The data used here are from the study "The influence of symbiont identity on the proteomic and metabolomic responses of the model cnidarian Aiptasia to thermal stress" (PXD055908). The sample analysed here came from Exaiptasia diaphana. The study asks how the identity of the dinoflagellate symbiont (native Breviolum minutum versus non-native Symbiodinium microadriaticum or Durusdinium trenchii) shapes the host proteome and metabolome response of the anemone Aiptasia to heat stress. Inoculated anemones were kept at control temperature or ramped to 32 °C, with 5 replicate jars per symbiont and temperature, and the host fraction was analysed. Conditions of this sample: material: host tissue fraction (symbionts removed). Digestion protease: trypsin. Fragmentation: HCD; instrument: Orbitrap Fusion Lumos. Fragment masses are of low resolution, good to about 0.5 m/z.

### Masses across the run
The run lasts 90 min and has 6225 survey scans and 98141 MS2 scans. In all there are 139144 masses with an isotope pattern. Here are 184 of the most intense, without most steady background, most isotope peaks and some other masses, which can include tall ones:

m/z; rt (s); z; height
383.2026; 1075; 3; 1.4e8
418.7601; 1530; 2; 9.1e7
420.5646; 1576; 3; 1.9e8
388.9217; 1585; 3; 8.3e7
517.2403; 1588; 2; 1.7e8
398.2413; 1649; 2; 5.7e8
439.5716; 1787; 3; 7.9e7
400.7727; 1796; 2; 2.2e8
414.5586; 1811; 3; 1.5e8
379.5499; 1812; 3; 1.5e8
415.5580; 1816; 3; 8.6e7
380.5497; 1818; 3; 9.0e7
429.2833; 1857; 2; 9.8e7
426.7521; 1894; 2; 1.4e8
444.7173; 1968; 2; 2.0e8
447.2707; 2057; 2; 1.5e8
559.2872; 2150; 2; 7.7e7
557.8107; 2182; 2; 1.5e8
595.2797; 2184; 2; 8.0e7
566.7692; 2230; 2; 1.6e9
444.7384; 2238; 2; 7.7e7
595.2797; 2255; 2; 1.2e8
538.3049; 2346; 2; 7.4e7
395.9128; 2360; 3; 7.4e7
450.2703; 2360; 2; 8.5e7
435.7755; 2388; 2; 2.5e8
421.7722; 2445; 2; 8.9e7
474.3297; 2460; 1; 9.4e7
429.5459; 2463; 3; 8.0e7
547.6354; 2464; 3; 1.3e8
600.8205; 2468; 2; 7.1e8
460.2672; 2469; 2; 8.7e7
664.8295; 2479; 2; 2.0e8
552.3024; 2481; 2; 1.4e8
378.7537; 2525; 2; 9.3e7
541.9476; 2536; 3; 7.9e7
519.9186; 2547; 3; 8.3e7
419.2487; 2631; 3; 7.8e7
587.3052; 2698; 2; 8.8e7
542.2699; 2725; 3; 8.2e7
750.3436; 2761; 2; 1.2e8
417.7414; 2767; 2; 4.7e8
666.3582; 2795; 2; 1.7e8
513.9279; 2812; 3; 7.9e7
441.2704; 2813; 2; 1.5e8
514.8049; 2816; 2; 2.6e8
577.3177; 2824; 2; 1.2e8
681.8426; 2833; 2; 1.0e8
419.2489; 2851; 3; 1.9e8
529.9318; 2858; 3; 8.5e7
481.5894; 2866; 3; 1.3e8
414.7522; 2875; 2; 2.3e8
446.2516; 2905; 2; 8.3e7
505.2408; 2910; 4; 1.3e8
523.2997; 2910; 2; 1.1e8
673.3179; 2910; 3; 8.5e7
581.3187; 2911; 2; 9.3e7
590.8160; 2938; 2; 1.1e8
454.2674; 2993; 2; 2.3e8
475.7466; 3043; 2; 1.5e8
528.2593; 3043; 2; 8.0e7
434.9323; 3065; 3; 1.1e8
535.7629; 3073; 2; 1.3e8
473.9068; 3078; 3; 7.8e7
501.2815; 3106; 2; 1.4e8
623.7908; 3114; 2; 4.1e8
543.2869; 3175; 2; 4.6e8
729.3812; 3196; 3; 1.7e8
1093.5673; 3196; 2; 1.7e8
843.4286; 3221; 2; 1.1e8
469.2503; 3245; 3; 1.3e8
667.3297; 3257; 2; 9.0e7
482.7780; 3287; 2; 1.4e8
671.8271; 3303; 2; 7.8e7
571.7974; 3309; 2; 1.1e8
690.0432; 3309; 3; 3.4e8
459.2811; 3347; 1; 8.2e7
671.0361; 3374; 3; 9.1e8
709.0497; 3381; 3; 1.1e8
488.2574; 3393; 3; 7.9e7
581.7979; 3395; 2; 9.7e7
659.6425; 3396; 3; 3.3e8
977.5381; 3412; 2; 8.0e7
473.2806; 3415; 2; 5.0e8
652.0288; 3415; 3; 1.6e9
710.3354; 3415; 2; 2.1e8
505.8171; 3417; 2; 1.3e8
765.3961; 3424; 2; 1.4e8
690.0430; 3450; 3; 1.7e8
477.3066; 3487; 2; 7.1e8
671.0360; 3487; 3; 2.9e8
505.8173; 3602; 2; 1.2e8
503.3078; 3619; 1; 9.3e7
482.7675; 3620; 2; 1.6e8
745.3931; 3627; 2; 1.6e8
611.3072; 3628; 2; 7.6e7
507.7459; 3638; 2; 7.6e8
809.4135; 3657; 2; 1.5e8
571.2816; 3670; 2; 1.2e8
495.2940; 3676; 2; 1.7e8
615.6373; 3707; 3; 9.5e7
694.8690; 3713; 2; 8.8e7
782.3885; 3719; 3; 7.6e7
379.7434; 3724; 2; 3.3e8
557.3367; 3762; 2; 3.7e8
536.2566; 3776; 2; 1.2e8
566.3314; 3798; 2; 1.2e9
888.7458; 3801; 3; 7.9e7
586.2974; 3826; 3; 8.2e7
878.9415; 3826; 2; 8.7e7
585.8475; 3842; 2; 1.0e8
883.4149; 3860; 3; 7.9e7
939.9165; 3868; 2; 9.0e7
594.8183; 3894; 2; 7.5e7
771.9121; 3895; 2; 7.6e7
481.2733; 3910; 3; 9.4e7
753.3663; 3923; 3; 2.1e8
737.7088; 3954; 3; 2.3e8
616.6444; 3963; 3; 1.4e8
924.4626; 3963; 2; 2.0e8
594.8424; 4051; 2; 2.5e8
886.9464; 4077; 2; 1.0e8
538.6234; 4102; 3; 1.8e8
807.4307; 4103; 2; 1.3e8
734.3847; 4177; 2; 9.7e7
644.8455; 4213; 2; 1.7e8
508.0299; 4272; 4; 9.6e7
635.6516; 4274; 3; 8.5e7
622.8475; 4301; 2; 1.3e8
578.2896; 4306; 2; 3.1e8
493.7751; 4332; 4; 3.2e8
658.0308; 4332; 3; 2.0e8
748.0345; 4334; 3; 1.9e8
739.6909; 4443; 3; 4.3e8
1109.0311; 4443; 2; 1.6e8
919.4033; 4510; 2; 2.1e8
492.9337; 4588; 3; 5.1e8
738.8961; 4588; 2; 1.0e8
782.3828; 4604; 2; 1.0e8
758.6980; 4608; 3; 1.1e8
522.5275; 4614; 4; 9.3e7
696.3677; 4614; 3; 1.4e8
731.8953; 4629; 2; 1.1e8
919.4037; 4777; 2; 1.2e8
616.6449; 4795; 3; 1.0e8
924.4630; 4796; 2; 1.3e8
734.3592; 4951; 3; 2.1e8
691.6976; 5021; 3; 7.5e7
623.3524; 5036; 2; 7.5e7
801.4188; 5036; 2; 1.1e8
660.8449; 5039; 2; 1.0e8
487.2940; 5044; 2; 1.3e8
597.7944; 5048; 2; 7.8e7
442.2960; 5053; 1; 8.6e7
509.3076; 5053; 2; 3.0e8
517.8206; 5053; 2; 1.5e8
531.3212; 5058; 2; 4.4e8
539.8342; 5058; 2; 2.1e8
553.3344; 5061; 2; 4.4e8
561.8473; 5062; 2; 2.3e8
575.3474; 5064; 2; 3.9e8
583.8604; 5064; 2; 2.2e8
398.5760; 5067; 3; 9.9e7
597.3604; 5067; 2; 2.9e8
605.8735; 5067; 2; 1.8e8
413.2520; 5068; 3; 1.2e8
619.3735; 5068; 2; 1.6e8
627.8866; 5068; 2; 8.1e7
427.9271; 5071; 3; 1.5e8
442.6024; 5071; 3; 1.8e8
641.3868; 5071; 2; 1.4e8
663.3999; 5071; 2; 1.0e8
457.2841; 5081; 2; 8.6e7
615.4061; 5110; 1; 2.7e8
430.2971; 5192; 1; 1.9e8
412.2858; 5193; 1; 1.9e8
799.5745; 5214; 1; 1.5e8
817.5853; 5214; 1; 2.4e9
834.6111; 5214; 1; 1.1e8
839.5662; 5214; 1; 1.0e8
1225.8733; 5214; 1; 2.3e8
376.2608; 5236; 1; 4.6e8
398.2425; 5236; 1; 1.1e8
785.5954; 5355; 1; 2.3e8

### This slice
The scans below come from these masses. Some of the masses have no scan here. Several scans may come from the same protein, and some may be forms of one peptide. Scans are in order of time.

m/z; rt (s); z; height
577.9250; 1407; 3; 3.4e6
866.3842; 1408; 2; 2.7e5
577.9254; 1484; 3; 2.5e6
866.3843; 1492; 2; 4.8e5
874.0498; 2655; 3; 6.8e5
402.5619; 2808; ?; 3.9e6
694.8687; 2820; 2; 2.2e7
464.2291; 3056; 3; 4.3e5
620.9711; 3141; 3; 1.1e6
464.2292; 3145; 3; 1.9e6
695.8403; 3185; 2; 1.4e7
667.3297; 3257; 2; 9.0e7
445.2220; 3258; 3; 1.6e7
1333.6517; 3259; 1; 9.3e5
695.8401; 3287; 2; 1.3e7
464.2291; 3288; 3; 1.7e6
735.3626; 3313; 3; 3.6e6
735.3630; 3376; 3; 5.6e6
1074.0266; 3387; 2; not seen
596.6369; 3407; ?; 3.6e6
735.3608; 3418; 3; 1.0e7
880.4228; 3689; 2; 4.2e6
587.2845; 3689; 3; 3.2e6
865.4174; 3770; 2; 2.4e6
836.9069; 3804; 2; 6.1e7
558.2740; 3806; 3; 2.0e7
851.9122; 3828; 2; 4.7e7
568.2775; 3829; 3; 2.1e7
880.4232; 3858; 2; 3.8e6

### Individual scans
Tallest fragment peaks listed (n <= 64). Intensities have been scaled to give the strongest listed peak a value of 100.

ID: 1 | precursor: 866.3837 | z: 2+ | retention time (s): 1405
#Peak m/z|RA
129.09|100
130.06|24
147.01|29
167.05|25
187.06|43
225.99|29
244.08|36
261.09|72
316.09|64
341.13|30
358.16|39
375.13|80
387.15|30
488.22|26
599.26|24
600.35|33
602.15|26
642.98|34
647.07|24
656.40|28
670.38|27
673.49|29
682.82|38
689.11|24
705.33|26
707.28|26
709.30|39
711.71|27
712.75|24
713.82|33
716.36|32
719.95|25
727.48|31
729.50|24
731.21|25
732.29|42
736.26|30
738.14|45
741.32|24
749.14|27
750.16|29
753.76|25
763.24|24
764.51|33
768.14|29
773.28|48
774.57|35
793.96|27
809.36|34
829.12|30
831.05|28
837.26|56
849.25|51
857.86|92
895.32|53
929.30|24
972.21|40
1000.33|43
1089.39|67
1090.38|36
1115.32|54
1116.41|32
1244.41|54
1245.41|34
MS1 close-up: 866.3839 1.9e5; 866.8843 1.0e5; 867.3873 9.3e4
Annotation: {"y1-H2O": 129.09, "y1": 147.01, "b2": 187.06, "y2": 261.09, "b3": 316.09, "y3": 375.13, "b4": 387.15, "y4": 488.22, "y5-H2O": 599.26, "y10(2+)": 673.49, "y11(2+)": 709.30, "y6": 732.29, "b12(2+)": 736.26, "y12(2+)": 773.28, "y13(2+)": 831.05, "b7": 837.26, "y7": 895.32, "b8": 1000.33, "y8": 1089.39, "y8 M+1": 1090.38, "b9": 1115.32, "b9 M+1": 1116.41, "b10": 1244.41, "b10 M+1": 1245.41}
Hits:
  ADEAQQH[Carbamidomethyl]YDEINNK - highly likely, 90%
Protein: Tropomyosin (A0A913Y901)

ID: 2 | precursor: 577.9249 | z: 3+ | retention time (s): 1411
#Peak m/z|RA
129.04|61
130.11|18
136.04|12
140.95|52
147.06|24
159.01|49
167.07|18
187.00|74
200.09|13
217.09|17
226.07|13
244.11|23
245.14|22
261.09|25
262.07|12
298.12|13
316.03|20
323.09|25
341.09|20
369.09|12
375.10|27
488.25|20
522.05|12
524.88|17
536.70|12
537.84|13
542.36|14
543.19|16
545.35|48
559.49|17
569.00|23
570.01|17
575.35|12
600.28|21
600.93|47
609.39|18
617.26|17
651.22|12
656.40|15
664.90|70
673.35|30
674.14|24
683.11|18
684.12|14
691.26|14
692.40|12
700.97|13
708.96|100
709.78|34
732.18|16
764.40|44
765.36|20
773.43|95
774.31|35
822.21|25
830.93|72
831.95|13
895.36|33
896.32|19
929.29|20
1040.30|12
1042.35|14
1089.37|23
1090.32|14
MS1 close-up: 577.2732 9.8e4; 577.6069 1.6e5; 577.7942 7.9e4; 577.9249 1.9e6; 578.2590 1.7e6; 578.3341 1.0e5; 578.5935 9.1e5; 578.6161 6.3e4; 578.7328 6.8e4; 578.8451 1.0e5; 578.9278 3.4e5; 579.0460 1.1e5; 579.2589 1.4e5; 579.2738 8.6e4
Annotation: no ion series assigned
Hits: no reliable match

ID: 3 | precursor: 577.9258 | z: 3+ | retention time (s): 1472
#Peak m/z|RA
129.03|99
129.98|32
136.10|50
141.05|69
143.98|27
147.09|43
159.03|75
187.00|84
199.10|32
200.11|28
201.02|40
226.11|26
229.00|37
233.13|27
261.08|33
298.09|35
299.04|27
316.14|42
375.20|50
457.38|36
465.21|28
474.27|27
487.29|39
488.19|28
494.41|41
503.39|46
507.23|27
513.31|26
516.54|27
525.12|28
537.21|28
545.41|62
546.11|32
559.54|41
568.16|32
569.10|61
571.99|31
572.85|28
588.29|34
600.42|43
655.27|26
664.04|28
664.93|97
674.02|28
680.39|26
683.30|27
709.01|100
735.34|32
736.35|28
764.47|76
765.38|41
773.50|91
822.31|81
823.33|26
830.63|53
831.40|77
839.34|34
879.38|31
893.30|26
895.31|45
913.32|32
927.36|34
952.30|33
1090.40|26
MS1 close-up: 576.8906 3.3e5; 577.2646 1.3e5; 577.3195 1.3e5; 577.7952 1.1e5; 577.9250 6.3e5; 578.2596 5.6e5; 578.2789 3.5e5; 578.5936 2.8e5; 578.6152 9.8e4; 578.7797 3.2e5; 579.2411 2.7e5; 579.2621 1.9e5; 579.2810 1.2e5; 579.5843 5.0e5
Annotation: {"y1-H2O": 129.03, "immonium Y": 136.10, "y1": 147.09, "a2": 159.03, "b2": 187.00, "y2": 261.08, "b3-H2O": 298.09, "b3": 316.14, "y3": 375.20, "y8(2+)": 545.41, "parent-H2O(3+)": 571.99, "y11(2+)": 709.01, "y12(2+)": 773.50, "y7": 895.31}
Hits:
  ADEAQQH[Carbamidomethyl]YDEINNK - about even, 50%
  ADEAQQHYDE[Carbamidomethyl]INNK - less likely, 25%
  ADEAQQHYD[Carbamidomethyl]EINNK - less likely, 10%
Protein: Tropomyosin (A0A913Y901)

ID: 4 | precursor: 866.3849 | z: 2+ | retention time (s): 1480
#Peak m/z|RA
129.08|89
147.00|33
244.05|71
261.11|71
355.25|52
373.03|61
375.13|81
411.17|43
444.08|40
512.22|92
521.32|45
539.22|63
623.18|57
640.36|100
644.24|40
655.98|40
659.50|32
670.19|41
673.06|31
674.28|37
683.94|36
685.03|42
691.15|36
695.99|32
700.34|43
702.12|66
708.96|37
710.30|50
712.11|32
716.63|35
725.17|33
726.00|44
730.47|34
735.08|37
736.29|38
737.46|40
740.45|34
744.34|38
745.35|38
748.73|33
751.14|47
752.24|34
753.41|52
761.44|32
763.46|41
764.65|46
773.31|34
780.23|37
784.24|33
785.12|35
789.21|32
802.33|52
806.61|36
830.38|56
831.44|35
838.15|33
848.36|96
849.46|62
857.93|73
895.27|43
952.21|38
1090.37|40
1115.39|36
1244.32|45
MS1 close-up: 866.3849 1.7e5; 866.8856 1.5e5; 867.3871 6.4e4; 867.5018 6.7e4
Annotation: {"b1": 129.08, "y1": 147.00, "b2": 244.05, "y2": 261.11, "b3": 373.03, "y3": 375.13, "b4": 444.08, "b6": 700.34, "y13(2+)": 802.33, "y7": 895.27, "b9": 1115.39, "b10": 1244.32}
Hits:
  [Carbamidomethyl]-ADEAQQHYDEINNK - less likely, 25%
  ADEAQQHYDE[Carbamidomethyl]INNK - less likely, 25%
  AD[Carbamidomethyl]EAQQHYDEINNK - less likely, 10%
  ADE[Carbamidomethyl]AQQHYDEINNK - less likely, 10%
Protein: Tropomyosin (A0A913Y901), if the peptide is right

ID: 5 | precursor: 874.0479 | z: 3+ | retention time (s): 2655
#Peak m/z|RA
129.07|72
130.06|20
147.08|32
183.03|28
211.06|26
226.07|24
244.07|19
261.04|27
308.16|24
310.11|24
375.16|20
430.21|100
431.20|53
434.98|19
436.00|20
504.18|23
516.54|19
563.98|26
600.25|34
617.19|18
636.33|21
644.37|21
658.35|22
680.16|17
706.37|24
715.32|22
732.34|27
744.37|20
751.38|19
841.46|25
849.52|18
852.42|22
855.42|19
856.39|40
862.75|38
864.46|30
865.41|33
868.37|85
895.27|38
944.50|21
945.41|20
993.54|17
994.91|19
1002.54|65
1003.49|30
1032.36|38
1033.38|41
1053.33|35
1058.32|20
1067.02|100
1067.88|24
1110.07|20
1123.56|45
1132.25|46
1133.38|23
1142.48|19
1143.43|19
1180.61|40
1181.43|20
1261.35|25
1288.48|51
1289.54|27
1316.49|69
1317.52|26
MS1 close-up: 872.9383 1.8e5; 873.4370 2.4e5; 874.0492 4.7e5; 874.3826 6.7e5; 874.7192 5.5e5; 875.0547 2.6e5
Against scan 1, the neutral mass is about 888.37 Da heavier. Shared peaks include that scan's y1, y2, y3, y6 and y7. Shifted by that mass, divided by the ion's charge: scan 1's b12(2+) to 1180.61 (b20(2+) here).
Annotation: {"y1-H2O": 129.07, "y1": 147.08, "y2-NH3": 244.07, "y2": 261.04, "y3": 375.16, "b4": 504.18, "y8(2+)": 516.54, "y5": 617.19, "y11(2+)": 680.16, "y18(3+)": 706.37, "y6-NH3": 715.32, "y6": 732.34, "parent-H2O(3+)": 868.37, "y7": 895.27, "b17-H2O(2+)": 993.54, "b17(2+)": 1002.54, "y8": 1032.36, "b18(2+)": 1067.02, "b19(2+)": 1123.56, "b10": 1132.25, "b10 M+1": 1133.38, "y9-H2O": 1142.48, "b20(2+)": 1180.61, "b11": 1261.35, "y10": 1288.48, "y10 M+1": 1289.54}
Hits:
  [Gln->pyro-Glu]-QYNDANTRADEAQQHYDEINNK - almost certain, 99%
Protein: Tropomyosin (A0A913Y901)

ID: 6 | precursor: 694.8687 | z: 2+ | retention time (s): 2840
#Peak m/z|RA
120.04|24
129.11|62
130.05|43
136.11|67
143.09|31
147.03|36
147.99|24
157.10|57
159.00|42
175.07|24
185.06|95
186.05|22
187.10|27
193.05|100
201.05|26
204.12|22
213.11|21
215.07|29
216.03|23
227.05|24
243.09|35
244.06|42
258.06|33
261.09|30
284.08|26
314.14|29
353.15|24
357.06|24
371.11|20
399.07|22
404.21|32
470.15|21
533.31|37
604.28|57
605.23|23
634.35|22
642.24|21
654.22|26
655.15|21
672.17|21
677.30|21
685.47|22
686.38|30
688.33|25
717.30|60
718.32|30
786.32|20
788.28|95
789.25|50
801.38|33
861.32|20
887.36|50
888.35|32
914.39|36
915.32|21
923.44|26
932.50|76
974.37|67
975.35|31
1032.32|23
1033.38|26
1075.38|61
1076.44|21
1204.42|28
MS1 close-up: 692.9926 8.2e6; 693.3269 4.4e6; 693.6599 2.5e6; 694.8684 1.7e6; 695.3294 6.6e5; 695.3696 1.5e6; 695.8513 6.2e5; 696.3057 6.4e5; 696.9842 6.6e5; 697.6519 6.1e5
Annotation: {"y1-H2O": 129.11, "y1": 147.03, "a2": 157.10, "b2": 185.06, "b3": 314.14, "y3": 404.21, "y4": 533.31, "y5": 604.28, "y5 M+1": 605.23, "b7-H2O": 654.22, "b7": 672.17, "y6": 717.30, "y6 M+1": 718.32, "y7": 788.28, "y7 M+1": 789.25, "y8": 887.36, "y8 M+1": 888.35, "y9": 974.37, "y9 M+1": 975.35, "y10": 1075.38, "y10 M+1": 1076.44, "y11": 1204.42}
Hits:
  LAETSVALAEAE[Carbamidomethyl]K - about even, 45%
  LAETSVALAE[Carbamidomethyl]AEK - less likely, 20%
Protein: Tropomyosin (A0A913Y901), if the peptide is right

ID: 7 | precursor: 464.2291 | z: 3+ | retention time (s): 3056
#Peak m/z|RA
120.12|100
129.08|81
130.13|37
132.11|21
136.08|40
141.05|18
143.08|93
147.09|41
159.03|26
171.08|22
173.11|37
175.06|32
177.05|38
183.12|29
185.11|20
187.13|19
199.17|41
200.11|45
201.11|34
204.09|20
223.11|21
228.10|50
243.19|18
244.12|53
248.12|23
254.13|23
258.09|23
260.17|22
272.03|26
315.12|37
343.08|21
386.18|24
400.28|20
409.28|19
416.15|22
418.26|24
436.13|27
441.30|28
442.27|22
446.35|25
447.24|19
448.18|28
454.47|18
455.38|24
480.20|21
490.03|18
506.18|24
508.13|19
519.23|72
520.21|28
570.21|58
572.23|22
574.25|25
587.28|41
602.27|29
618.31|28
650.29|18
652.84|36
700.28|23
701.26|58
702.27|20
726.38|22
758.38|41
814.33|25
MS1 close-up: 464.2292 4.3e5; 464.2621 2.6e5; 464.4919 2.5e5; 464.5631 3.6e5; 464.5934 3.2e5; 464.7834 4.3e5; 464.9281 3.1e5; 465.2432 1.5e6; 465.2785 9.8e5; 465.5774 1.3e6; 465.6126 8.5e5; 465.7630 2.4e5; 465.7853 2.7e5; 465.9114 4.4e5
Annotation: {"y1-H2O": 129.08, "y1": 147.09, "b2": 244.12, "y2": 248.12, "b3": 315.12, "b4": 386.18, "y4": 448.18, "y5": 519.23, "y5 M+1": 520.21, "b11(2+)": 572.23, "y11(2+)": 574.25, "y6": 618.31}
Hits:
  AD[Carbamidomethyl]AAEEEVASLTK - about even, 45%
  [Carbamidomethyl]-ADAAEEEVASLTK - about even, 40%
Protein: Tropomyosin (A0A913Y901)

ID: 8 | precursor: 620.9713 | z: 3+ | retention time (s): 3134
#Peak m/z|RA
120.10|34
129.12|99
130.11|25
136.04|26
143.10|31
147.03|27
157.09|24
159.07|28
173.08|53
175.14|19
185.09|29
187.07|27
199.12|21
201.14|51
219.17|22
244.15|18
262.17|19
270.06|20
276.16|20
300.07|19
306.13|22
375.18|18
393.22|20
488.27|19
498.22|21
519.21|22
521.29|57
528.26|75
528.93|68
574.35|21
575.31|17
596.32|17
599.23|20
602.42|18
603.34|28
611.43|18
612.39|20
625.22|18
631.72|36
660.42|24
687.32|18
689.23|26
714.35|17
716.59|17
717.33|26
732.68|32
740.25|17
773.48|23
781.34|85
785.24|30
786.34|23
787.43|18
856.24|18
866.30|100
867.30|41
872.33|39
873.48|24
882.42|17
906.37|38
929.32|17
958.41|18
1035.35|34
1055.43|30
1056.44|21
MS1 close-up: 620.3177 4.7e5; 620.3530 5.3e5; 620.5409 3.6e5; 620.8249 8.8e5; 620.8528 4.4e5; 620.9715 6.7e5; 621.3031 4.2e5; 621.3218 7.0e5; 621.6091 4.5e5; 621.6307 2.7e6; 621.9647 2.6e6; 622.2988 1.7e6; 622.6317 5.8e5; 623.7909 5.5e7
Annotation: {"b1 or y1-H2O": 129.12, "y1": 147.03, "b5(2+)": 300.07, "b7(2+)": 393.22, "y5": 519.21, "b4": 528.26, "y11(2+)": 574.35, "b5": 599.23, "y12(2+)": 631.72, "b6": 714.35, "b7": 785.24, "b8": 856.24}
Hits:
  [Carbamidomethyl]-ANERADAAEEEVASLTK - more likely than not, 75%
  ANE[Carbamidomethyl]RADAAEEEVASLTK - less likely, 10%
Protein: Tropomyosin (A0A913Y901)

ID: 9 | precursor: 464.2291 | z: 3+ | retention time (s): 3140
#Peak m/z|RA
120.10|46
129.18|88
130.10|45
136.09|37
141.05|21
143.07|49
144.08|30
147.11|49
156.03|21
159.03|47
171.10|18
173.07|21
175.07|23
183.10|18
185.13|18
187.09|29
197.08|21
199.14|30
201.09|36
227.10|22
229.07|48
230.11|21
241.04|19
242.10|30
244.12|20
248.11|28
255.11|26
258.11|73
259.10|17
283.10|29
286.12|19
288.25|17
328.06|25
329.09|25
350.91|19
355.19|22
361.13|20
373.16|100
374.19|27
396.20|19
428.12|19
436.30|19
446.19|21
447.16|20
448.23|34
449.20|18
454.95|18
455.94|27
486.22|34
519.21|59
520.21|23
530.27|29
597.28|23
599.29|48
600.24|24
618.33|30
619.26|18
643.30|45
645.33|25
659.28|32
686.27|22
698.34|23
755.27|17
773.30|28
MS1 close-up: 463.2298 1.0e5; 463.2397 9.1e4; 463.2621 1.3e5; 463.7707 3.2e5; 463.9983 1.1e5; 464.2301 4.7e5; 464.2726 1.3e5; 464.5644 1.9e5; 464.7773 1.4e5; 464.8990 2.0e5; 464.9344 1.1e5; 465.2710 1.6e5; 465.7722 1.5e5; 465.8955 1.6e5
Annotation: {"y1": 147.11, "a2": 159.03, "b2": 187.09, "y2": 248.11, "b3": 258.11, "b4": 329.09, "y3": 361.13, "y4": 448.23, "y5": 519.21, "y5 M+1": 520.21, "y6": 618.33, "b7-H2O": 755.27, "b7": 773.30}
Hits:
  ADAAEE[Carbamidomethyl]EVASLTK - less likely, 25%
  ADAAE[Carbamidomethyl]EEVASLTK - less likely, 20%
  ADAAEEE[Carbamidomethyl]VASLTK - less likely, 15%
  AD[Carbamidomethyl]AAEEEVASLTK - less likely, 10%
Protein: Tropomyosin (A0A913Y901), if the peptide is right

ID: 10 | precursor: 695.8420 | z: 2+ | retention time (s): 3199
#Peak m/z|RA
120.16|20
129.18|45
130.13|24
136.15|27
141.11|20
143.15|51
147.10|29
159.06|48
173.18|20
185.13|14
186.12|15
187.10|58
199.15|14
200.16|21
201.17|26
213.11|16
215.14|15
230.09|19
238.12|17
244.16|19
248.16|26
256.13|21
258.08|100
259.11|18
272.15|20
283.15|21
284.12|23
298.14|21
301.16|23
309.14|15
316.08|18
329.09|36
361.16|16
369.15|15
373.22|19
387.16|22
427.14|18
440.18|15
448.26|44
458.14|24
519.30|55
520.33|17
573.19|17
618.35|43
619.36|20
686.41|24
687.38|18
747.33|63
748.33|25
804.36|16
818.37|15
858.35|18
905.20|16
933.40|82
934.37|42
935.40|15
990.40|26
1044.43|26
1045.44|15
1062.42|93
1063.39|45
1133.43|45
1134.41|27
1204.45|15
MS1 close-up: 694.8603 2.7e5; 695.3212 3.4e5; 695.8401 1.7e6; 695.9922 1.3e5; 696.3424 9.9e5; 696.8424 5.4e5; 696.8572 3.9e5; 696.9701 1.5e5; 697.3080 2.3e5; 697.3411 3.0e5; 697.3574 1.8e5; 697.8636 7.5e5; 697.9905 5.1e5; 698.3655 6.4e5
Annotation: {"y1": 147.10, "a2": 159.06, "b2": 187.10, "a3 or y2-H2O": 230.09, "y2": 248.16, "b3": 258.08, "a4": 301.16, "b4": 329.09, "y3": 361.16, "b5-H2O": 440.18, "y4": 448.26, "b5": 458.14, "y5": 519.30, "y5 M+1": 520.33, "y6": 618.35, "y6 M+1": 619.36, "y7": 747.33, "y7 M+1": 748.33, "y8": 933.40, "y8 M+1": 934.37, "y9": 1062.42, "y9 M+1": 1063.39, "y10": 1133.43, "y10 M+1": 1134.41, "y11": 1204.45}
Hits:
  ADAAEE[Carbamidomethyl]EVASLTK - about even, 45%
  ADAAEEE[Carbamidomethyl]VASLTK - less likely, 25%
Protein: Tropomyosin (A0A913Y901), if the peptide is right

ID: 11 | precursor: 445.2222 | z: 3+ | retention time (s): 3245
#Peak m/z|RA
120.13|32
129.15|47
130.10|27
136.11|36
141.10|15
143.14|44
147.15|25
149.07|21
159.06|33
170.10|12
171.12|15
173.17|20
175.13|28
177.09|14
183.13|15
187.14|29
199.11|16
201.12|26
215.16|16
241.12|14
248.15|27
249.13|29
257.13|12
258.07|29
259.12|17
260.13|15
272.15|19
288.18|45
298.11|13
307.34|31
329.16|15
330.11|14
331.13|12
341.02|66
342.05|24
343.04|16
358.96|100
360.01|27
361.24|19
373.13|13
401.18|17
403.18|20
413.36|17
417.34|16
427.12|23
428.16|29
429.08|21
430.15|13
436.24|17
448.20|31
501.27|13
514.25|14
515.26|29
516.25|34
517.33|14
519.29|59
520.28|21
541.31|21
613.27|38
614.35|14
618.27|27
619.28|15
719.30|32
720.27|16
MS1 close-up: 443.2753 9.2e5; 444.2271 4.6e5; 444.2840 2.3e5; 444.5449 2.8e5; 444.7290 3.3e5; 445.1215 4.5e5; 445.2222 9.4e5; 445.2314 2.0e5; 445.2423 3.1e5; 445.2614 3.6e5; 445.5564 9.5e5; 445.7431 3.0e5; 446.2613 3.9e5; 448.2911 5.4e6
Annotation: {"y1-H2O": 129.15, "y1": 147.15, "a2": 159.06, "b2": 187.14, "y2": 248.15, "b3": 258.07, "b4": 329.16, "b7(2+)": 358.96, "y3": 361.24, "y4": 448.20, "y5-H2O": 501.27, "y5": 519.29, "y5 M+1": 520.28, "y6": 618.27}
Hits:
  ADAAEEEVASLTK - almost certain, 99%
Protein: Tropomyosin (A0A913Y901)

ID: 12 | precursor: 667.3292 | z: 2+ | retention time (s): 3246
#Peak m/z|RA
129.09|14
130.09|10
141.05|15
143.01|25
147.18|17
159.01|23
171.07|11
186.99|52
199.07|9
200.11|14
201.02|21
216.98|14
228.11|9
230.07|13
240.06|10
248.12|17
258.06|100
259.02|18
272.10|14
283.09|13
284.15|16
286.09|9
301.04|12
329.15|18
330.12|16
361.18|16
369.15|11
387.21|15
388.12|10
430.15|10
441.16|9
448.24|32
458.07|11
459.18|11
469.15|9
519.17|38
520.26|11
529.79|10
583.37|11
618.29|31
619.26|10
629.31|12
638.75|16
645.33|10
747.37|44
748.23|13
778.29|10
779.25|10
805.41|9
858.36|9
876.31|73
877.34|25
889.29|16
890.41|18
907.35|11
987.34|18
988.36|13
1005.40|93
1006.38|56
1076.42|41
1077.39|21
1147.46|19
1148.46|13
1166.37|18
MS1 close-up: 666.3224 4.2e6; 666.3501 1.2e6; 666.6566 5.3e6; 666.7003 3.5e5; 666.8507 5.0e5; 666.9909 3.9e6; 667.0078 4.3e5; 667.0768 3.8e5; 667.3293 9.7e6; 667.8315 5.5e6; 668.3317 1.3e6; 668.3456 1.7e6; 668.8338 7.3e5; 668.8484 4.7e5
The same neutral mass as scan 11, at another charge and at about the same time. Shared peaks include that scan's b3, b4, y1, y2, y3, y4, y5 and y6.
Annotation: {"y1-H2O": 129.09, "y1": 147.18, "a2": 159.01, "b2": 186.99, "a3 or y2-H2O": 230.07, "b3-H2O": 240.06, "y2": 248.12, "b3": 258.06, "a4": 301.04, "b4": 329.15, "y3": 361.18, "a5 or y4-H2O": 430.15, "y4": 448.24, "b5": 458.07, "y5": 519.17, "y5 M+1": 520.26, "y6": 618.29, "y6 M+1": 619.26, "y7": 747.37, "y7 M+1": 748.23, "y8-H2O or a9": 858.36, "y8": 876.31, "y8 M+1": 877.34, "y9": 1005.40, "y9 M+1": 1006.38, "y10": 1076.42, "y10 M+1": 1077.39, "y11": 1147.46, "y11 M+1": 1148.46}
Hits:
  ADAAEEEVASLTK - almost certain, 99%
Protein: Tropomyosin (A0A913Y901)

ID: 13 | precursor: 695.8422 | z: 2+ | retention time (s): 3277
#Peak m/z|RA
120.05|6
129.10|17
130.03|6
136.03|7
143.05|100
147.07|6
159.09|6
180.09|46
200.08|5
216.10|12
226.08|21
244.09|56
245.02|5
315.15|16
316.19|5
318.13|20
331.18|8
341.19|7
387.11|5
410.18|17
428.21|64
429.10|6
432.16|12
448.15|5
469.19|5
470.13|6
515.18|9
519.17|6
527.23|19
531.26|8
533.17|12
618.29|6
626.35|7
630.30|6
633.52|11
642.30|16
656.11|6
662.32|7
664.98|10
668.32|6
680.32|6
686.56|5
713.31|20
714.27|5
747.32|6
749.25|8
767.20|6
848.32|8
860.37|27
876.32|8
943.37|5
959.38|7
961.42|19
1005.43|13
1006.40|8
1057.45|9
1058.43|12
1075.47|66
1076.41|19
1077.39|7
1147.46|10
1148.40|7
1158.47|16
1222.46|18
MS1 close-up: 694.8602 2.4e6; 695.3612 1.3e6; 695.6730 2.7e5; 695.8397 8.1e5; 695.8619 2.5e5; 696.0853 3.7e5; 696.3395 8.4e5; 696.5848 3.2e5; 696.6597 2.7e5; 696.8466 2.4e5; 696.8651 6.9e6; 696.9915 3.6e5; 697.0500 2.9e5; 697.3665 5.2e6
Against scan 11, the neutral mass is about 57.03 Da heavier. The peaks in common include scan 11's y1, y4, y5 and y6. Shifted by that mass: scan 11's b2 to 244.09, b3 to 315.15.
Annotation: {"y1-H2O": 129.10, "y1": 147.07, "a2": 216.10, "b2-H2O": 226.08, "b2": 244.09, "b3": 315.15, "y4": 448.15, "b5": 515.18, "y5": 519.17, "y6": 618.29, "b6-H2O": 626.35, "y7": 747.32, "y8": 876.32, "b9": 943.37, "y9": 1005.43, "y9 M+1": 1006.40, "y10-H2O": 1058.43, "y11": 1147.46, "y11 M+1": 1148.40}
Hits:
  AD[Carbamidomethyl]AAEEEVASLTK - highly likely, 85%
  [Carbamidomethyl]-ADAAEEEVASLTK - less likely, 5%
Protein: Tropomyosin (A0A913Y901)

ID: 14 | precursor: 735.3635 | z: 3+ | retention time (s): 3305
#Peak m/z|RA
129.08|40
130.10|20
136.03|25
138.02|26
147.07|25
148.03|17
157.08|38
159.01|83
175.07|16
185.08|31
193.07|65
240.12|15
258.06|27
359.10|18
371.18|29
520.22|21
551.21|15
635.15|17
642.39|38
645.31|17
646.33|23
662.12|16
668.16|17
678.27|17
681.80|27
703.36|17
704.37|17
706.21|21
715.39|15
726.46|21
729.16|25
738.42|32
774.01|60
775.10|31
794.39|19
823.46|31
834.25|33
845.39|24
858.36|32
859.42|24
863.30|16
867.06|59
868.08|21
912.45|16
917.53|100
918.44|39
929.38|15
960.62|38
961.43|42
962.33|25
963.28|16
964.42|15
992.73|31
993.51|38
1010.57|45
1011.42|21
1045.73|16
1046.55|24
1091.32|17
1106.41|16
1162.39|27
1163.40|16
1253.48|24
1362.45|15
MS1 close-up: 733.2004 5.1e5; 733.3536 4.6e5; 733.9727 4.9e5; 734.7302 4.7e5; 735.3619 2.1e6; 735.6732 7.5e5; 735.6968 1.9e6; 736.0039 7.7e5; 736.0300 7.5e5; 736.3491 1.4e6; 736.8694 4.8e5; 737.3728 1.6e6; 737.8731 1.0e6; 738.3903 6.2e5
Annotation: {"a2 or y1-H2O": 157.08, "y1": 175.07, "b2": 185.08, "b3": 371.18, "y4": 520.22, "y5": 635.15, "y11(2+)": 646.33, "y12(2+)": 681.80, "y6": 706.21, "y13(2+)": 738.42, "y14(2+)": 774.01, "y15(2+)": 823.46, "y7": 834.25, "y16(2+)": 867.06, "y17(2+)": 917.53, "y18(2+)": 1010.57, "y19(2+)": 1045.73, "y9": 1091.32, "y10": 1162.39, "y10 M+1": 1163.40, "y12": 1362.45}
Hits:
  LAE[Carbamidomethyl]TSVALAEAEKQADESER - highly likely, 90%
Protein: Tropomyosin (A0A913Y901)

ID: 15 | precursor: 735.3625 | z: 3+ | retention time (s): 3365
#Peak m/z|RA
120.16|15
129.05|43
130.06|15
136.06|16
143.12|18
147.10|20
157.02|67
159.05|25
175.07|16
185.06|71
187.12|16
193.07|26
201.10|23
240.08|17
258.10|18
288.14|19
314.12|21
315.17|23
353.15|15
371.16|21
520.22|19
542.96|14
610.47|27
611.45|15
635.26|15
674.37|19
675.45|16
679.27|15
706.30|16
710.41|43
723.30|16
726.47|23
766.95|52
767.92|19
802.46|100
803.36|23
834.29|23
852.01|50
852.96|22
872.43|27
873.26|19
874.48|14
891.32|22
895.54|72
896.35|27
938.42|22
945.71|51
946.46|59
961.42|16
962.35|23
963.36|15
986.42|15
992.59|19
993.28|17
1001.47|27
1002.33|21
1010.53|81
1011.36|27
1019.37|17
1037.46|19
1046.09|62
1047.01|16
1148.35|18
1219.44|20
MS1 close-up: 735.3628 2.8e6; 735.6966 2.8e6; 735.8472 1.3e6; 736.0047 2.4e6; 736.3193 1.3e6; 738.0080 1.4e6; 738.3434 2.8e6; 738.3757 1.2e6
The same precursor as scan 14. A modification may sit on another residue here, which would move the fragments between the two sites. Shared peaks include scan 14's b2, y1, y4, y5, y6, y7, y18(2+) and y19(2+).
Annotation: {"a2 or y1-H2O": 157.02, "y1": 175.07, "b2": 185.06, "b3": 314.12, "y4": 520.22, "y10(2+)": 610.47, "y5": 635.26, "y6": 706.30, "y12(2+)": 710.41, "y13(2+)": 766.95, "y14(2+)": 802.46, "y7": 834.29, "y15(2+)": 852.01, "y16(2+)": 895.54, "y17(2+)": 945.71, "y8": 962.35, "y8 M+1": 963.36, "y18(2+)": 1010.53, "y19(2+)": 1046.09, "y9": 1148.35, "y10": 1219.44}
Hits:
  LAETSVALAEAE[Carbamidomethyl]KQADESER - about even, 50%
  LAETSVALAEAEK[Carbamidomethyl]QADESER - less likely, 10%
Protein: Tropomyosin (A0A913Y901), if the peptide is right

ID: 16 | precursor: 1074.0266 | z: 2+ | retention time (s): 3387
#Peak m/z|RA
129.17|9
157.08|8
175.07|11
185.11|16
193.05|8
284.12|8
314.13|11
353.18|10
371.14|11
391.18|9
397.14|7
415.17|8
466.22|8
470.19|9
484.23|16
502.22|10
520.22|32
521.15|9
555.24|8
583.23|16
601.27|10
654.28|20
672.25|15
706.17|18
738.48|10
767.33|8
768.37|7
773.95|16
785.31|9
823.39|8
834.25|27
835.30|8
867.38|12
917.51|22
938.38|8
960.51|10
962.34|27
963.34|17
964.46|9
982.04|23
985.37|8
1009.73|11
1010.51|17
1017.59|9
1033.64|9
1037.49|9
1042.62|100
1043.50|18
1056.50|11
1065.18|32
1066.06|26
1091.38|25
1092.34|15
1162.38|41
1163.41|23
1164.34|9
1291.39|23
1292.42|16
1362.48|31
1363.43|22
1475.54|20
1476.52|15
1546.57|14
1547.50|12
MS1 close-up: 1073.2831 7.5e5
Against scan 14, the neutral mass is about 57.03 Da lighter. The peaks in common include that scan's y7, y9, y10, y12, y13(2+), y14(2+), y15(2+) and y17(2+). Shifted by that mass, divided by the ion's charge: that scan's b3 to 314.13, y18(2+) to 982.04, y19(2+) to 1017.59.
Annotation: {"y1": 175.07, "b2": 185.11, "b3": 314.13, "y3": 391.18, "b4-H2O": 397.14, "b4": 415.17, "b5": 502.22, "y4": 520.22, "y4 M+1": 521.15, "b6-H2O": 583.23, "b6": 601.27, "b7-H2O": 654.28, "b7": 672.25, "y6": 706.17, "y13(2+)": 738.48, "b8-H2O": 767.33, "y14(2+)": 773.95, "b8": 785.31, "y15(2+)": 823.39, "y7": 834.25, "y7 M+1": 835.30, "y17(2+)": 917.51, "y8": 962.34, "y8 M+1": 963.34, "y18(2+)": 982.04, "b10": 985.37, "y19(2+)": 1017.59, "b11": 1056.50, "parent-H2O(2+)": 1065.18, "y9": 1091.38, "y9 M+1": 1092.34, "y10": 1162.38, "y10 M+1": 1163.41, "y11": 1291.39, "y11 M+1": 1292.42, "y12": 1362.48, "y12 M+1": 1363.43, "y13": 1475.54, "y13 M+1": 1476.52, "y14": 1546.57, "y14 M+1": 1547.50}
Hits:
  LAETSVALAEAEKQADESER - almost certain, 99%
Protein: Tropomyosin (A0A913Y901)

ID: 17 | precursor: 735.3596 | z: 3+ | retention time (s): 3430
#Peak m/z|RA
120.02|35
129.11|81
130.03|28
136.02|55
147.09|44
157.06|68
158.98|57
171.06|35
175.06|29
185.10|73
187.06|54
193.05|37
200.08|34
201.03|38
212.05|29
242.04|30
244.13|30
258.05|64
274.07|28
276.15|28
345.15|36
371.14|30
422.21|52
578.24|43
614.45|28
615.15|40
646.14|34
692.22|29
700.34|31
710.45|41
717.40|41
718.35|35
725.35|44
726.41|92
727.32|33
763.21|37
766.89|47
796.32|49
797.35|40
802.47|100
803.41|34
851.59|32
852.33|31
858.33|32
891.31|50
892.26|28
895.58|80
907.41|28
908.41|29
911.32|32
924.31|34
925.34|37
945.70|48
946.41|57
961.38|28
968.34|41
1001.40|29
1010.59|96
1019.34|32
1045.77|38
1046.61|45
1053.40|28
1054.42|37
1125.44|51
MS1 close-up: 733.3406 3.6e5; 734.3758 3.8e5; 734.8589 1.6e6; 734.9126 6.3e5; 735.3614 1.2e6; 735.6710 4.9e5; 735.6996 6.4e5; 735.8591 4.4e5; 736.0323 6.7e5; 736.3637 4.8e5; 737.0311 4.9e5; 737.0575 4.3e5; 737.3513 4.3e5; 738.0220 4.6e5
Annotation: {"a2 or y1-H2O": 157.06, "y1": 175.06, "b2": 185.10, "y5": 692.22, "y12(2+)": 710.45, "y6": 763.21, "y13(2+)": 766.89, "y14(2+)": 802.47, "y15(2+)": 852.33, "y7": 891.31, "y7 M+1": 892.26, "y16(2+)": 895.58, "b17(2+)": 907.41, "y17(2+)": 946.41, "y8-H2O or y18-H2O(2+)": 1001.40, "y18(2+)": 1010.59, "y8": 1019.34}
Hits:
  LAETSVALAEAEKQADE[Carbamidomethyl]SER - less likely, 25%
  LAETSVALAEAEKQAD[Carbamidomethyl]ESER - less likely, 25%
  LAETSVALAEAEKQADESE[Carbamidomethyl]R - less likely, 20%
Protein: Tropomyosin (A0A913Y901), if the peptide is right

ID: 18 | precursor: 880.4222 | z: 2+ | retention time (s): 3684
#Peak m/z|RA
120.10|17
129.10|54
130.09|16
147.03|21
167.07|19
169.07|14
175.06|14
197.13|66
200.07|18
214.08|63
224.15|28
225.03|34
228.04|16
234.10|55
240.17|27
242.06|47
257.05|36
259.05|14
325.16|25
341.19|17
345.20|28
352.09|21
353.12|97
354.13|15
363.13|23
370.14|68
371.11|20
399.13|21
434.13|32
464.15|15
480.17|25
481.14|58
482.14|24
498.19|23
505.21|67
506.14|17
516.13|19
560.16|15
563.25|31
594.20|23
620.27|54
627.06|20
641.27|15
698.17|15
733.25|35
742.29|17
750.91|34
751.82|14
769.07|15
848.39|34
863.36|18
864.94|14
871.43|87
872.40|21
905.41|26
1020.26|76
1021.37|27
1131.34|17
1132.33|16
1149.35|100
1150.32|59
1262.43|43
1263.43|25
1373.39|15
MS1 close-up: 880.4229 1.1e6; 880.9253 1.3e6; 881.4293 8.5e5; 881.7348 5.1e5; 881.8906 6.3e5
Annotation: {"y1-H2O": 129.10, "y1": 147.03, "a2": 214.08, "b2-H2O": 224.15, "b2-NH3": 225.03, "y2": 234.10, "b2": 242.06, "b3-H2O": 352.09, "b3-NH3": 353.12, "b3-NH3 M+1": 354.13, "y3": 363.13, "b3": 370.14, "b3 M+1": 371.11, "y4": 434.13, "b4-H2O": 480.17, "b4-NH3": 481.14, "b4-NH3 M+1": 482.14, "b4": 498.19, "y5": 505.21, "y5 M+1": 506.14, "b5-NH3": 594.20, "y6": 620.27, "y7": 733.25, "y8": 848.39, "parent-H2O(2+)": 871.43, "y9": 1020.26, "y9 M+1": 1021.37, "y10-H2O": 1131.34, "y10": 1149.35, "y10 M+1": 1150.32, "y11": 1262.43, "y11 M+1": 1263.43}
Hits:
  QLQQLED[Carbamidomethyl]DLDAAESK - less likely, 35%
  QLQQLEDD[Carbamidomethyl]LDAAESK - less likely, 35%
  QLQQLE[Carbamidomethyl]DDLDAAESK - less likely, 5%
Protein: Tropomyosin (A0A913Y901), if the peptide is right

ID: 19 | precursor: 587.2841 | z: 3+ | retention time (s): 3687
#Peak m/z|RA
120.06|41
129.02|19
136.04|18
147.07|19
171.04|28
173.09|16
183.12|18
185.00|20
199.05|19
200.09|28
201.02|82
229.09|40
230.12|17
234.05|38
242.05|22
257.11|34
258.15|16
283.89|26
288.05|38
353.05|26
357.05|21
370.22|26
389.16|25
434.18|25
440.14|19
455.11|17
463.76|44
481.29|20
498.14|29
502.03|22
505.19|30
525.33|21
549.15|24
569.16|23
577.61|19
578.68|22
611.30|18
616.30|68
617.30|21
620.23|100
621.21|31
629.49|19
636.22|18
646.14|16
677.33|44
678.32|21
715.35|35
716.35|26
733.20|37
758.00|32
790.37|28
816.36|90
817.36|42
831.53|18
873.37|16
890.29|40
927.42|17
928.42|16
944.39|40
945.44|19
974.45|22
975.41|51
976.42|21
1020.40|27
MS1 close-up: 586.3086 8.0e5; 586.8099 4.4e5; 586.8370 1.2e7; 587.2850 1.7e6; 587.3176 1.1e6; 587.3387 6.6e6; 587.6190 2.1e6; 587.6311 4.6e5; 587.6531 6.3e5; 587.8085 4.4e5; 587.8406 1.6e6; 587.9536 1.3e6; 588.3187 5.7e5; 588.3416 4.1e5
Annotation: {"y1-H2O": 129.02, "y1": 147.07, "y2": 234.05, "b2": 242.05, "b3": 370.22, "y4": 434.18, "b4": 498.14, "y5": 505.19, "b5": 611.30, "y6": 620.23, "y6 M+1": 621.21, "y7": 733.20, "y14(2+)": 816.36, "y9": 1020.40}
Hits:
  QLQQLED[Carbamidomethyl]DLDAAESK - less likely, 25%
  QLQQLEDD[Carbamidomethyl]LDAAESK - less likely, 25%
  QLQQLEDDLD[Carbamidomethyl]AAESK - less likely, 15%
  QLQQLE[Carbamidomethyl]DDLDAAESK - less likely, 10%
Protein: Tropomyosin (A0A913Y901), if the peptide is right

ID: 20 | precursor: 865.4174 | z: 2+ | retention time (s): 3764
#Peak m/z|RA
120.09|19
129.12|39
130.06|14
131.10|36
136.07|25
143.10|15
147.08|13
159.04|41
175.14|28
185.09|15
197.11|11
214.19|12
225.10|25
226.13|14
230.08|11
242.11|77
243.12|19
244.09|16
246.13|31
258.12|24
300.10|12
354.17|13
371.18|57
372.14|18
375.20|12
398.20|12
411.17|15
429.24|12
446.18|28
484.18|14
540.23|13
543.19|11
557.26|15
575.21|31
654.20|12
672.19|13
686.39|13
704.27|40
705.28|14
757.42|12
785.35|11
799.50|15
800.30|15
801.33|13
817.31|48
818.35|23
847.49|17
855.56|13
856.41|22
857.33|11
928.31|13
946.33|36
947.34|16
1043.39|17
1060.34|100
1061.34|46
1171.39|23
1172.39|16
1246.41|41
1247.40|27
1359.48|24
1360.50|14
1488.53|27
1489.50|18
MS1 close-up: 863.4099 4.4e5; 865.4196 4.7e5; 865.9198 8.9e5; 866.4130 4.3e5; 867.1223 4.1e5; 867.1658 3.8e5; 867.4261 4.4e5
Annotation: {"y1": 175.14, "a2": 214.19, "b2-NH3": 225.10, "b2": 242.11, "y2": 246.13, "b3-NH3": 354.17, "b3": 371.18, "b3 M+1": 372.14, "y3": 375.20, "y4-NH3": 429.24, "y4": 446.18, "b4": 484.18, "y5-H2O": 557.26, "y5": 575.21, "y6": 704.27, "y6 M+1": 705.28, "y7": 817.31, "y7 M+1": 818.35, "parent-H2O(2+)": 856.41, "y8-H2O": 928.31, "y8": 946.33, "y8 M+1": 947.34, "y9-NH3": 1043.39, "y9": 1060.34, "y9 M+1": 1061.34, "y10": 1246.41, "y10 M+1": 1247.40, "y11": 1359.48, "y11 M+1": 1360.50, "y12": 1488.53, "y12 M+1": 1489.50}
Hits:
  LQELE[Carbamidomethyl]NELEEAEAR - more likely than not, 75%
Protein: Tropomyosin (A0A913Y901), if the peptide is right

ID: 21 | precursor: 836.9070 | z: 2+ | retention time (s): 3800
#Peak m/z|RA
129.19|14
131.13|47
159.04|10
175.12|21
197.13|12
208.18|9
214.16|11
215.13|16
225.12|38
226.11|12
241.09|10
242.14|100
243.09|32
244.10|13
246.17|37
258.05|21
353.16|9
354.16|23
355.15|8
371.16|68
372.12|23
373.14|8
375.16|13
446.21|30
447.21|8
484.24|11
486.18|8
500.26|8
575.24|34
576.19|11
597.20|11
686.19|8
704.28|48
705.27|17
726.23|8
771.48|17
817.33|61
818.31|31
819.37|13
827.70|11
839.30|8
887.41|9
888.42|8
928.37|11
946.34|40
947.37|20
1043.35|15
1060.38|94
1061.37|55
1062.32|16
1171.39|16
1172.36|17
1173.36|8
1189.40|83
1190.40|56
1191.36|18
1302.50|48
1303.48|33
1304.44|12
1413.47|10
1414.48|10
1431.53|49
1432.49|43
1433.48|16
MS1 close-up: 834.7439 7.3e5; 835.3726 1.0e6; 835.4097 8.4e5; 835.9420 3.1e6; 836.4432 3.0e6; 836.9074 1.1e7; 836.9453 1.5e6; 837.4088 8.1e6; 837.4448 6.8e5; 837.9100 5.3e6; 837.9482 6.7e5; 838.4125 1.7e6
Annotation: {"y1": 175.12, "a2": 214.16, "b2-NH3": 225.12, "b2": 242.14, "y2": 246.17, "b3-H2O": 353.16, "b3-NH3": 354.16, "b3-NH3 M+1": 355.15, "b3": 371.16, "b3 M+1": 372.12, "y3": 375.16, "y4": 446.21, "y4 M+1": 447.21, "b4": 484.24, "y5": 575.24, "y5 M+1": 576.19, "y6-H2O": 686.19, "y6": 704.28, "y6 M+1": 705.27, "y13-H2O(2+)": 771.48, "y7": 817.33, "y7 M+1": 818.31, "parent-H2O(2+)": 827.70, "b7-NH3": 839.30, "y8-H2O": 928.37, "y8": 946.34, "y8 M+1": 947.37, "y9-NH3": 1043.35, "y9": 1060.38, "y9 M+1": 1061.37, "y10-H2O": 1171.39, "y10": 1189.40, "y10 M+1": 1190.40, "y11": 1302.50, "y11 M+1": 1303.48, "y12": 1431.53, "y12 M+1": 1432.49}
Hits:
  LQELENELEEAEAR - almost certain, 99%
Protein: Tropomyosin (A0A913Y901)

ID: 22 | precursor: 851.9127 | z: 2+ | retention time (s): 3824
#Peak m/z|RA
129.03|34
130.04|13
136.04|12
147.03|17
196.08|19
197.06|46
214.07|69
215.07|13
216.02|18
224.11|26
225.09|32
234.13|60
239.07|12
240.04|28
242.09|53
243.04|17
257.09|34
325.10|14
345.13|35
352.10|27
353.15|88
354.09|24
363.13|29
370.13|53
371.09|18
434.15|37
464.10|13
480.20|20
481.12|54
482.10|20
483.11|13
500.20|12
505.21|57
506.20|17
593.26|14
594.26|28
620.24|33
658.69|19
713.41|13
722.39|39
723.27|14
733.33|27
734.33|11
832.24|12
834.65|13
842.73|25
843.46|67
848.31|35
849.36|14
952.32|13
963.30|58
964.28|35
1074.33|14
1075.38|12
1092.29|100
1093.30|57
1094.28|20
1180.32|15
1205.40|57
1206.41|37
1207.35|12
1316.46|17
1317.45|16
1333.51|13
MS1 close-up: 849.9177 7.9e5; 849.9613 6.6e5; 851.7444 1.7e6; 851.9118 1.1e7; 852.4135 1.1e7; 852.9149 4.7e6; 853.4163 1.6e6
Annotation: {"y1-H2O": 129.03, "y1": 147.03, "a2": 214.07, "y2-H2O": 216.02, "b2-H2O": 224.11, "b2-NH3": 225.09, "y2": 234.13, "b2": 242.09, "y3-H2O": 345.13, "b3-H2O": 352.10, "b3-NH3": 353.15, "b3-NH3 M+1": 354.09, "y3": 363.13, "b3": 370.13, "b3 M+1": 371.09, "y4": 434.15, "b4-H2O": 480.20, "b4-NH3": 481.12, "b4-NH3 M+1": 482.10, "y5": 505.21, "y5 M+1": 506.20, "b5-H2O": 593.26, "b5-NH3": 594.26, "y6": 620.24, "b6-H2O or y13-H2O(2+)": 722.39, "y7": 733.33, "y7 M+1": 734.33, "parent-H2O(2+)": 842.73, "y8": 848.31, "y8 M+1": 849.36, "b8-H2O": 952.32, "y9": 963.30, "y9 M+1": 964.28, "y10": 1092.29, "y10 M+1": 1093.30, "y11": 1205.40, "y11 M+1": 1206.41, "y12": 1333.51}
Hits:
  QLQQLEDDLDAAESK - almost certain, 99%
Protein: Tropomyosin (A0A913Y901)

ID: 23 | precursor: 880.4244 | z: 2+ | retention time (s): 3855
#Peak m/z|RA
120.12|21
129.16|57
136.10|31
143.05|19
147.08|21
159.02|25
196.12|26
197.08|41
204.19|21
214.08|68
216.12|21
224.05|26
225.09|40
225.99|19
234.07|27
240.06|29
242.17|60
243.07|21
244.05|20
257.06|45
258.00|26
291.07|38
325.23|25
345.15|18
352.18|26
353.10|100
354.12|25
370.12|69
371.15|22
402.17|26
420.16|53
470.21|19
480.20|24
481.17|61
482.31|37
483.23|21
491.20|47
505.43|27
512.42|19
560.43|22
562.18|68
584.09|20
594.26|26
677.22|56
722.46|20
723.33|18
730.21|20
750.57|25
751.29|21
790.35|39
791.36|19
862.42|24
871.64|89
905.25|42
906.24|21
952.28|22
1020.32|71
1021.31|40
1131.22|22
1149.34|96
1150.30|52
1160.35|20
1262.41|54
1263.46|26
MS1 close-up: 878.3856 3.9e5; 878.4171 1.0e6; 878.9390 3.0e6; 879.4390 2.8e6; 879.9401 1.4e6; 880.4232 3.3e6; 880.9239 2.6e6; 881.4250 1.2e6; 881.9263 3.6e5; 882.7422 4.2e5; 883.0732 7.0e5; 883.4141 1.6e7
Relative to scan 22, the neutral mass is about 57.02 Da heavier. The peaks in common include that scan's b2, b3, y1 and y2. Moved by the same mass: that scan's y3 to 420.16, y4 to 491.20, y5 to 562.18, y6 to 677.22, y7 to 790.35.
Annotation: {"y1": 147.08, "a2": 214.08, "y2-H2O": 216.12, "b2-H2O": 224.05, "b2-NH3": 225.09, "y2": 234.07, "b2": 242.17, "b3-H2O": 352.18, "b3-NH3": 353.10, "b3-NH3 M+1": 354.12, "b3": 370.12, "b3 M+1": 371.15, "y3-H2O": 402.17, "y3": 420.16, "a4": 470.21, "b4-H2O": 480.20, "b4-NH3": 481.17, "y4": 491.20, "y5": 562.18, "b5-NH3": 594.26, "y6": 677.22, "y7": 790.35, "y7 M+1": 791.36, "parent-H2O(2+)": 871.64, "y8": 905.25, "y8 M+1": 906.24, "b8-H2O": 952.28, "y9": 1020.32, "y9 M+1": 1021.31, "y10": 1149.34, "y10 M+1": 1150.30, "y11": 1262.41, "y11 M+1": 1263.46}
Hits:
  QLQQLEDDLDAAE[Carbamidomethyl]SK - more likely than not, 75%
Protein: Tropomyosin (A0A913Y901), if the peptide is right

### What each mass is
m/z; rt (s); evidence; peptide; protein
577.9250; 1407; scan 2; unlabelled; -
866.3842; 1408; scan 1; ADEAQQH[Carbamidomethyl]YDEINNK; Tropomyosin (A0A913Y901)
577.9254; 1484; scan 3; ADEAQQH[Carbamidomethyl]YDEINNK (site uncertain); Tropomyosin (A0A913Y901)
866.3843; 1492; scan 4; [Carbamidomethyl]-ADEAQQHYDEINNK (only a guess); Tropomyosin (A0A913Y901), if the peptide is right
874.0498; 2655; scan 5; [Gln->pyro-Glu]-QYNDANTRADEAQQHYDEINNK; Tropomyosin (A0A913Y901)
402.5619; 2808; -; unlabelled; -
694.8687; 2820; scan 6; LAETSVALAEAE[Carbamidomethyl]K (only a guess); Tropomyosin (A0A913Y901), if the peptide is right
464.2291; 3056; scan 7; AD[Carbamidomethyl]AAEEEVASLTK (site uncertain); Tropomyosin (A0A913Y901)
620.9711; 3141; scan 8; [Carbamidomethyl]-ANERADAAEEEVASLTK (site uncertain); Tropomyosin (A0A913Y901)
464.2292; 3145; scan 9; ADAAEE[Carbamidomethyl]EVASLTK (only a guess); Tropomyosin (A0A913Y901), if the peptide is right
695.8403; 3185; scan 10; ADAAEE[Carbamidomethyl]EVASLTK (only a guess); Tropomyosin (A0A913Y901), if the peptide is right
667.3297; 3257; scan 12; ADAAEEEVASLTK; Tropomyosin (A0A913Y901)
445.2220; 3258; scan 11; ADAAEEEVASLTK; Tropomyosin (A0A913Y901)
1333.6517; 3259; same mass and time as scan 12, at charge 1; ADAAEEEVASLTK; Tropomyosin (A0A913Y901)
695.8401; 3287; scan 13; AD[Carbamidomethyl]AAEEEVASLTK (site uncertain); Tropomyosin (A0A913Y901)
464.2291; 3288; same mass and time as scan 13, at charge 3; AD[Carbamidomethyl]AAEEEVASLTK (site uncertain); Tropomyosin (A0A913Y901)
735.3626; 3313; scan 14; LAE[Carbamidomethyl]TSVALAEAEKQADESER; Tropomyosin (A0A913Y901)
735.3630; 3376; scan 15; LAETSVALAEAE[Carbamidomethyl]KQADESER (uncertain); Tropomyosin (A0A913Y901), if the peptide is right
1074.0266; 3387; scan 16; LAETSVALAEAEKQADESER; Tropomyosin (A0A913Y901)
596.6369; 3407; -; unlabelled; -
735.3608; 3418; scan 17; LAETSVALAEAEKQADE[Carbamidomethyl]SER (only a guess); Tropomyosin (A0A913Y901), if the peptide is right
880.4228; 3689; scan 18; QLQQLED[Carbamidomethyl]DLDAAESK (only a guess); Tropomyosin (A0A913Y901), if the peptide is right
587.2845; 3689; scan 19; QLQQLED[Carbamidomethyl]DLDAAESK (only a guess); Tropomyosin (A0A913Y901), if the peptide is right
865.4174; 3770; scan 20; LQELE[Carbamidomethyl]NELEEAEAR (uncertain); Tropomyosin (A0A913Y901), if the peptide is right
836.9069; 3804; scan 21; LQELENELEEAEAR; Tropomyosin (A0A913Y901)
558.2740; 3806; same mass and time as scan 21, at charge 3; LQELENELEEAEAR; Tropomyosin (A0A913Y901)
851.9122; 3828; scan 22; QLQQLEDDLDAAESK; Tropomyosin (A0A913Y901)
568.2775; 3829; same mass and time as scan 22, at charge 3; QLQQLEDDLDAAESK; Tropomyosin (A0A913Y901)
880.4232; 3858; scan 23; QLQQLEDDLDAAE[Carbamidomethyl]SK (uncertain); Tropomyosin (A0A913Y901), if the peptide is right

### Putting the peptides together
- Scans 1, 3, 5, 7, 8, 11, 12, 13, 14, 16, 21 and 22: 7 peptides of Tropomyosin (A0A913Y901). These scans cover residues 32-83 and 105-140 of its 242 residues. Scans 4, 6, 9, 10, 15, 17, 18, 19, 20 and 23 may belong here too.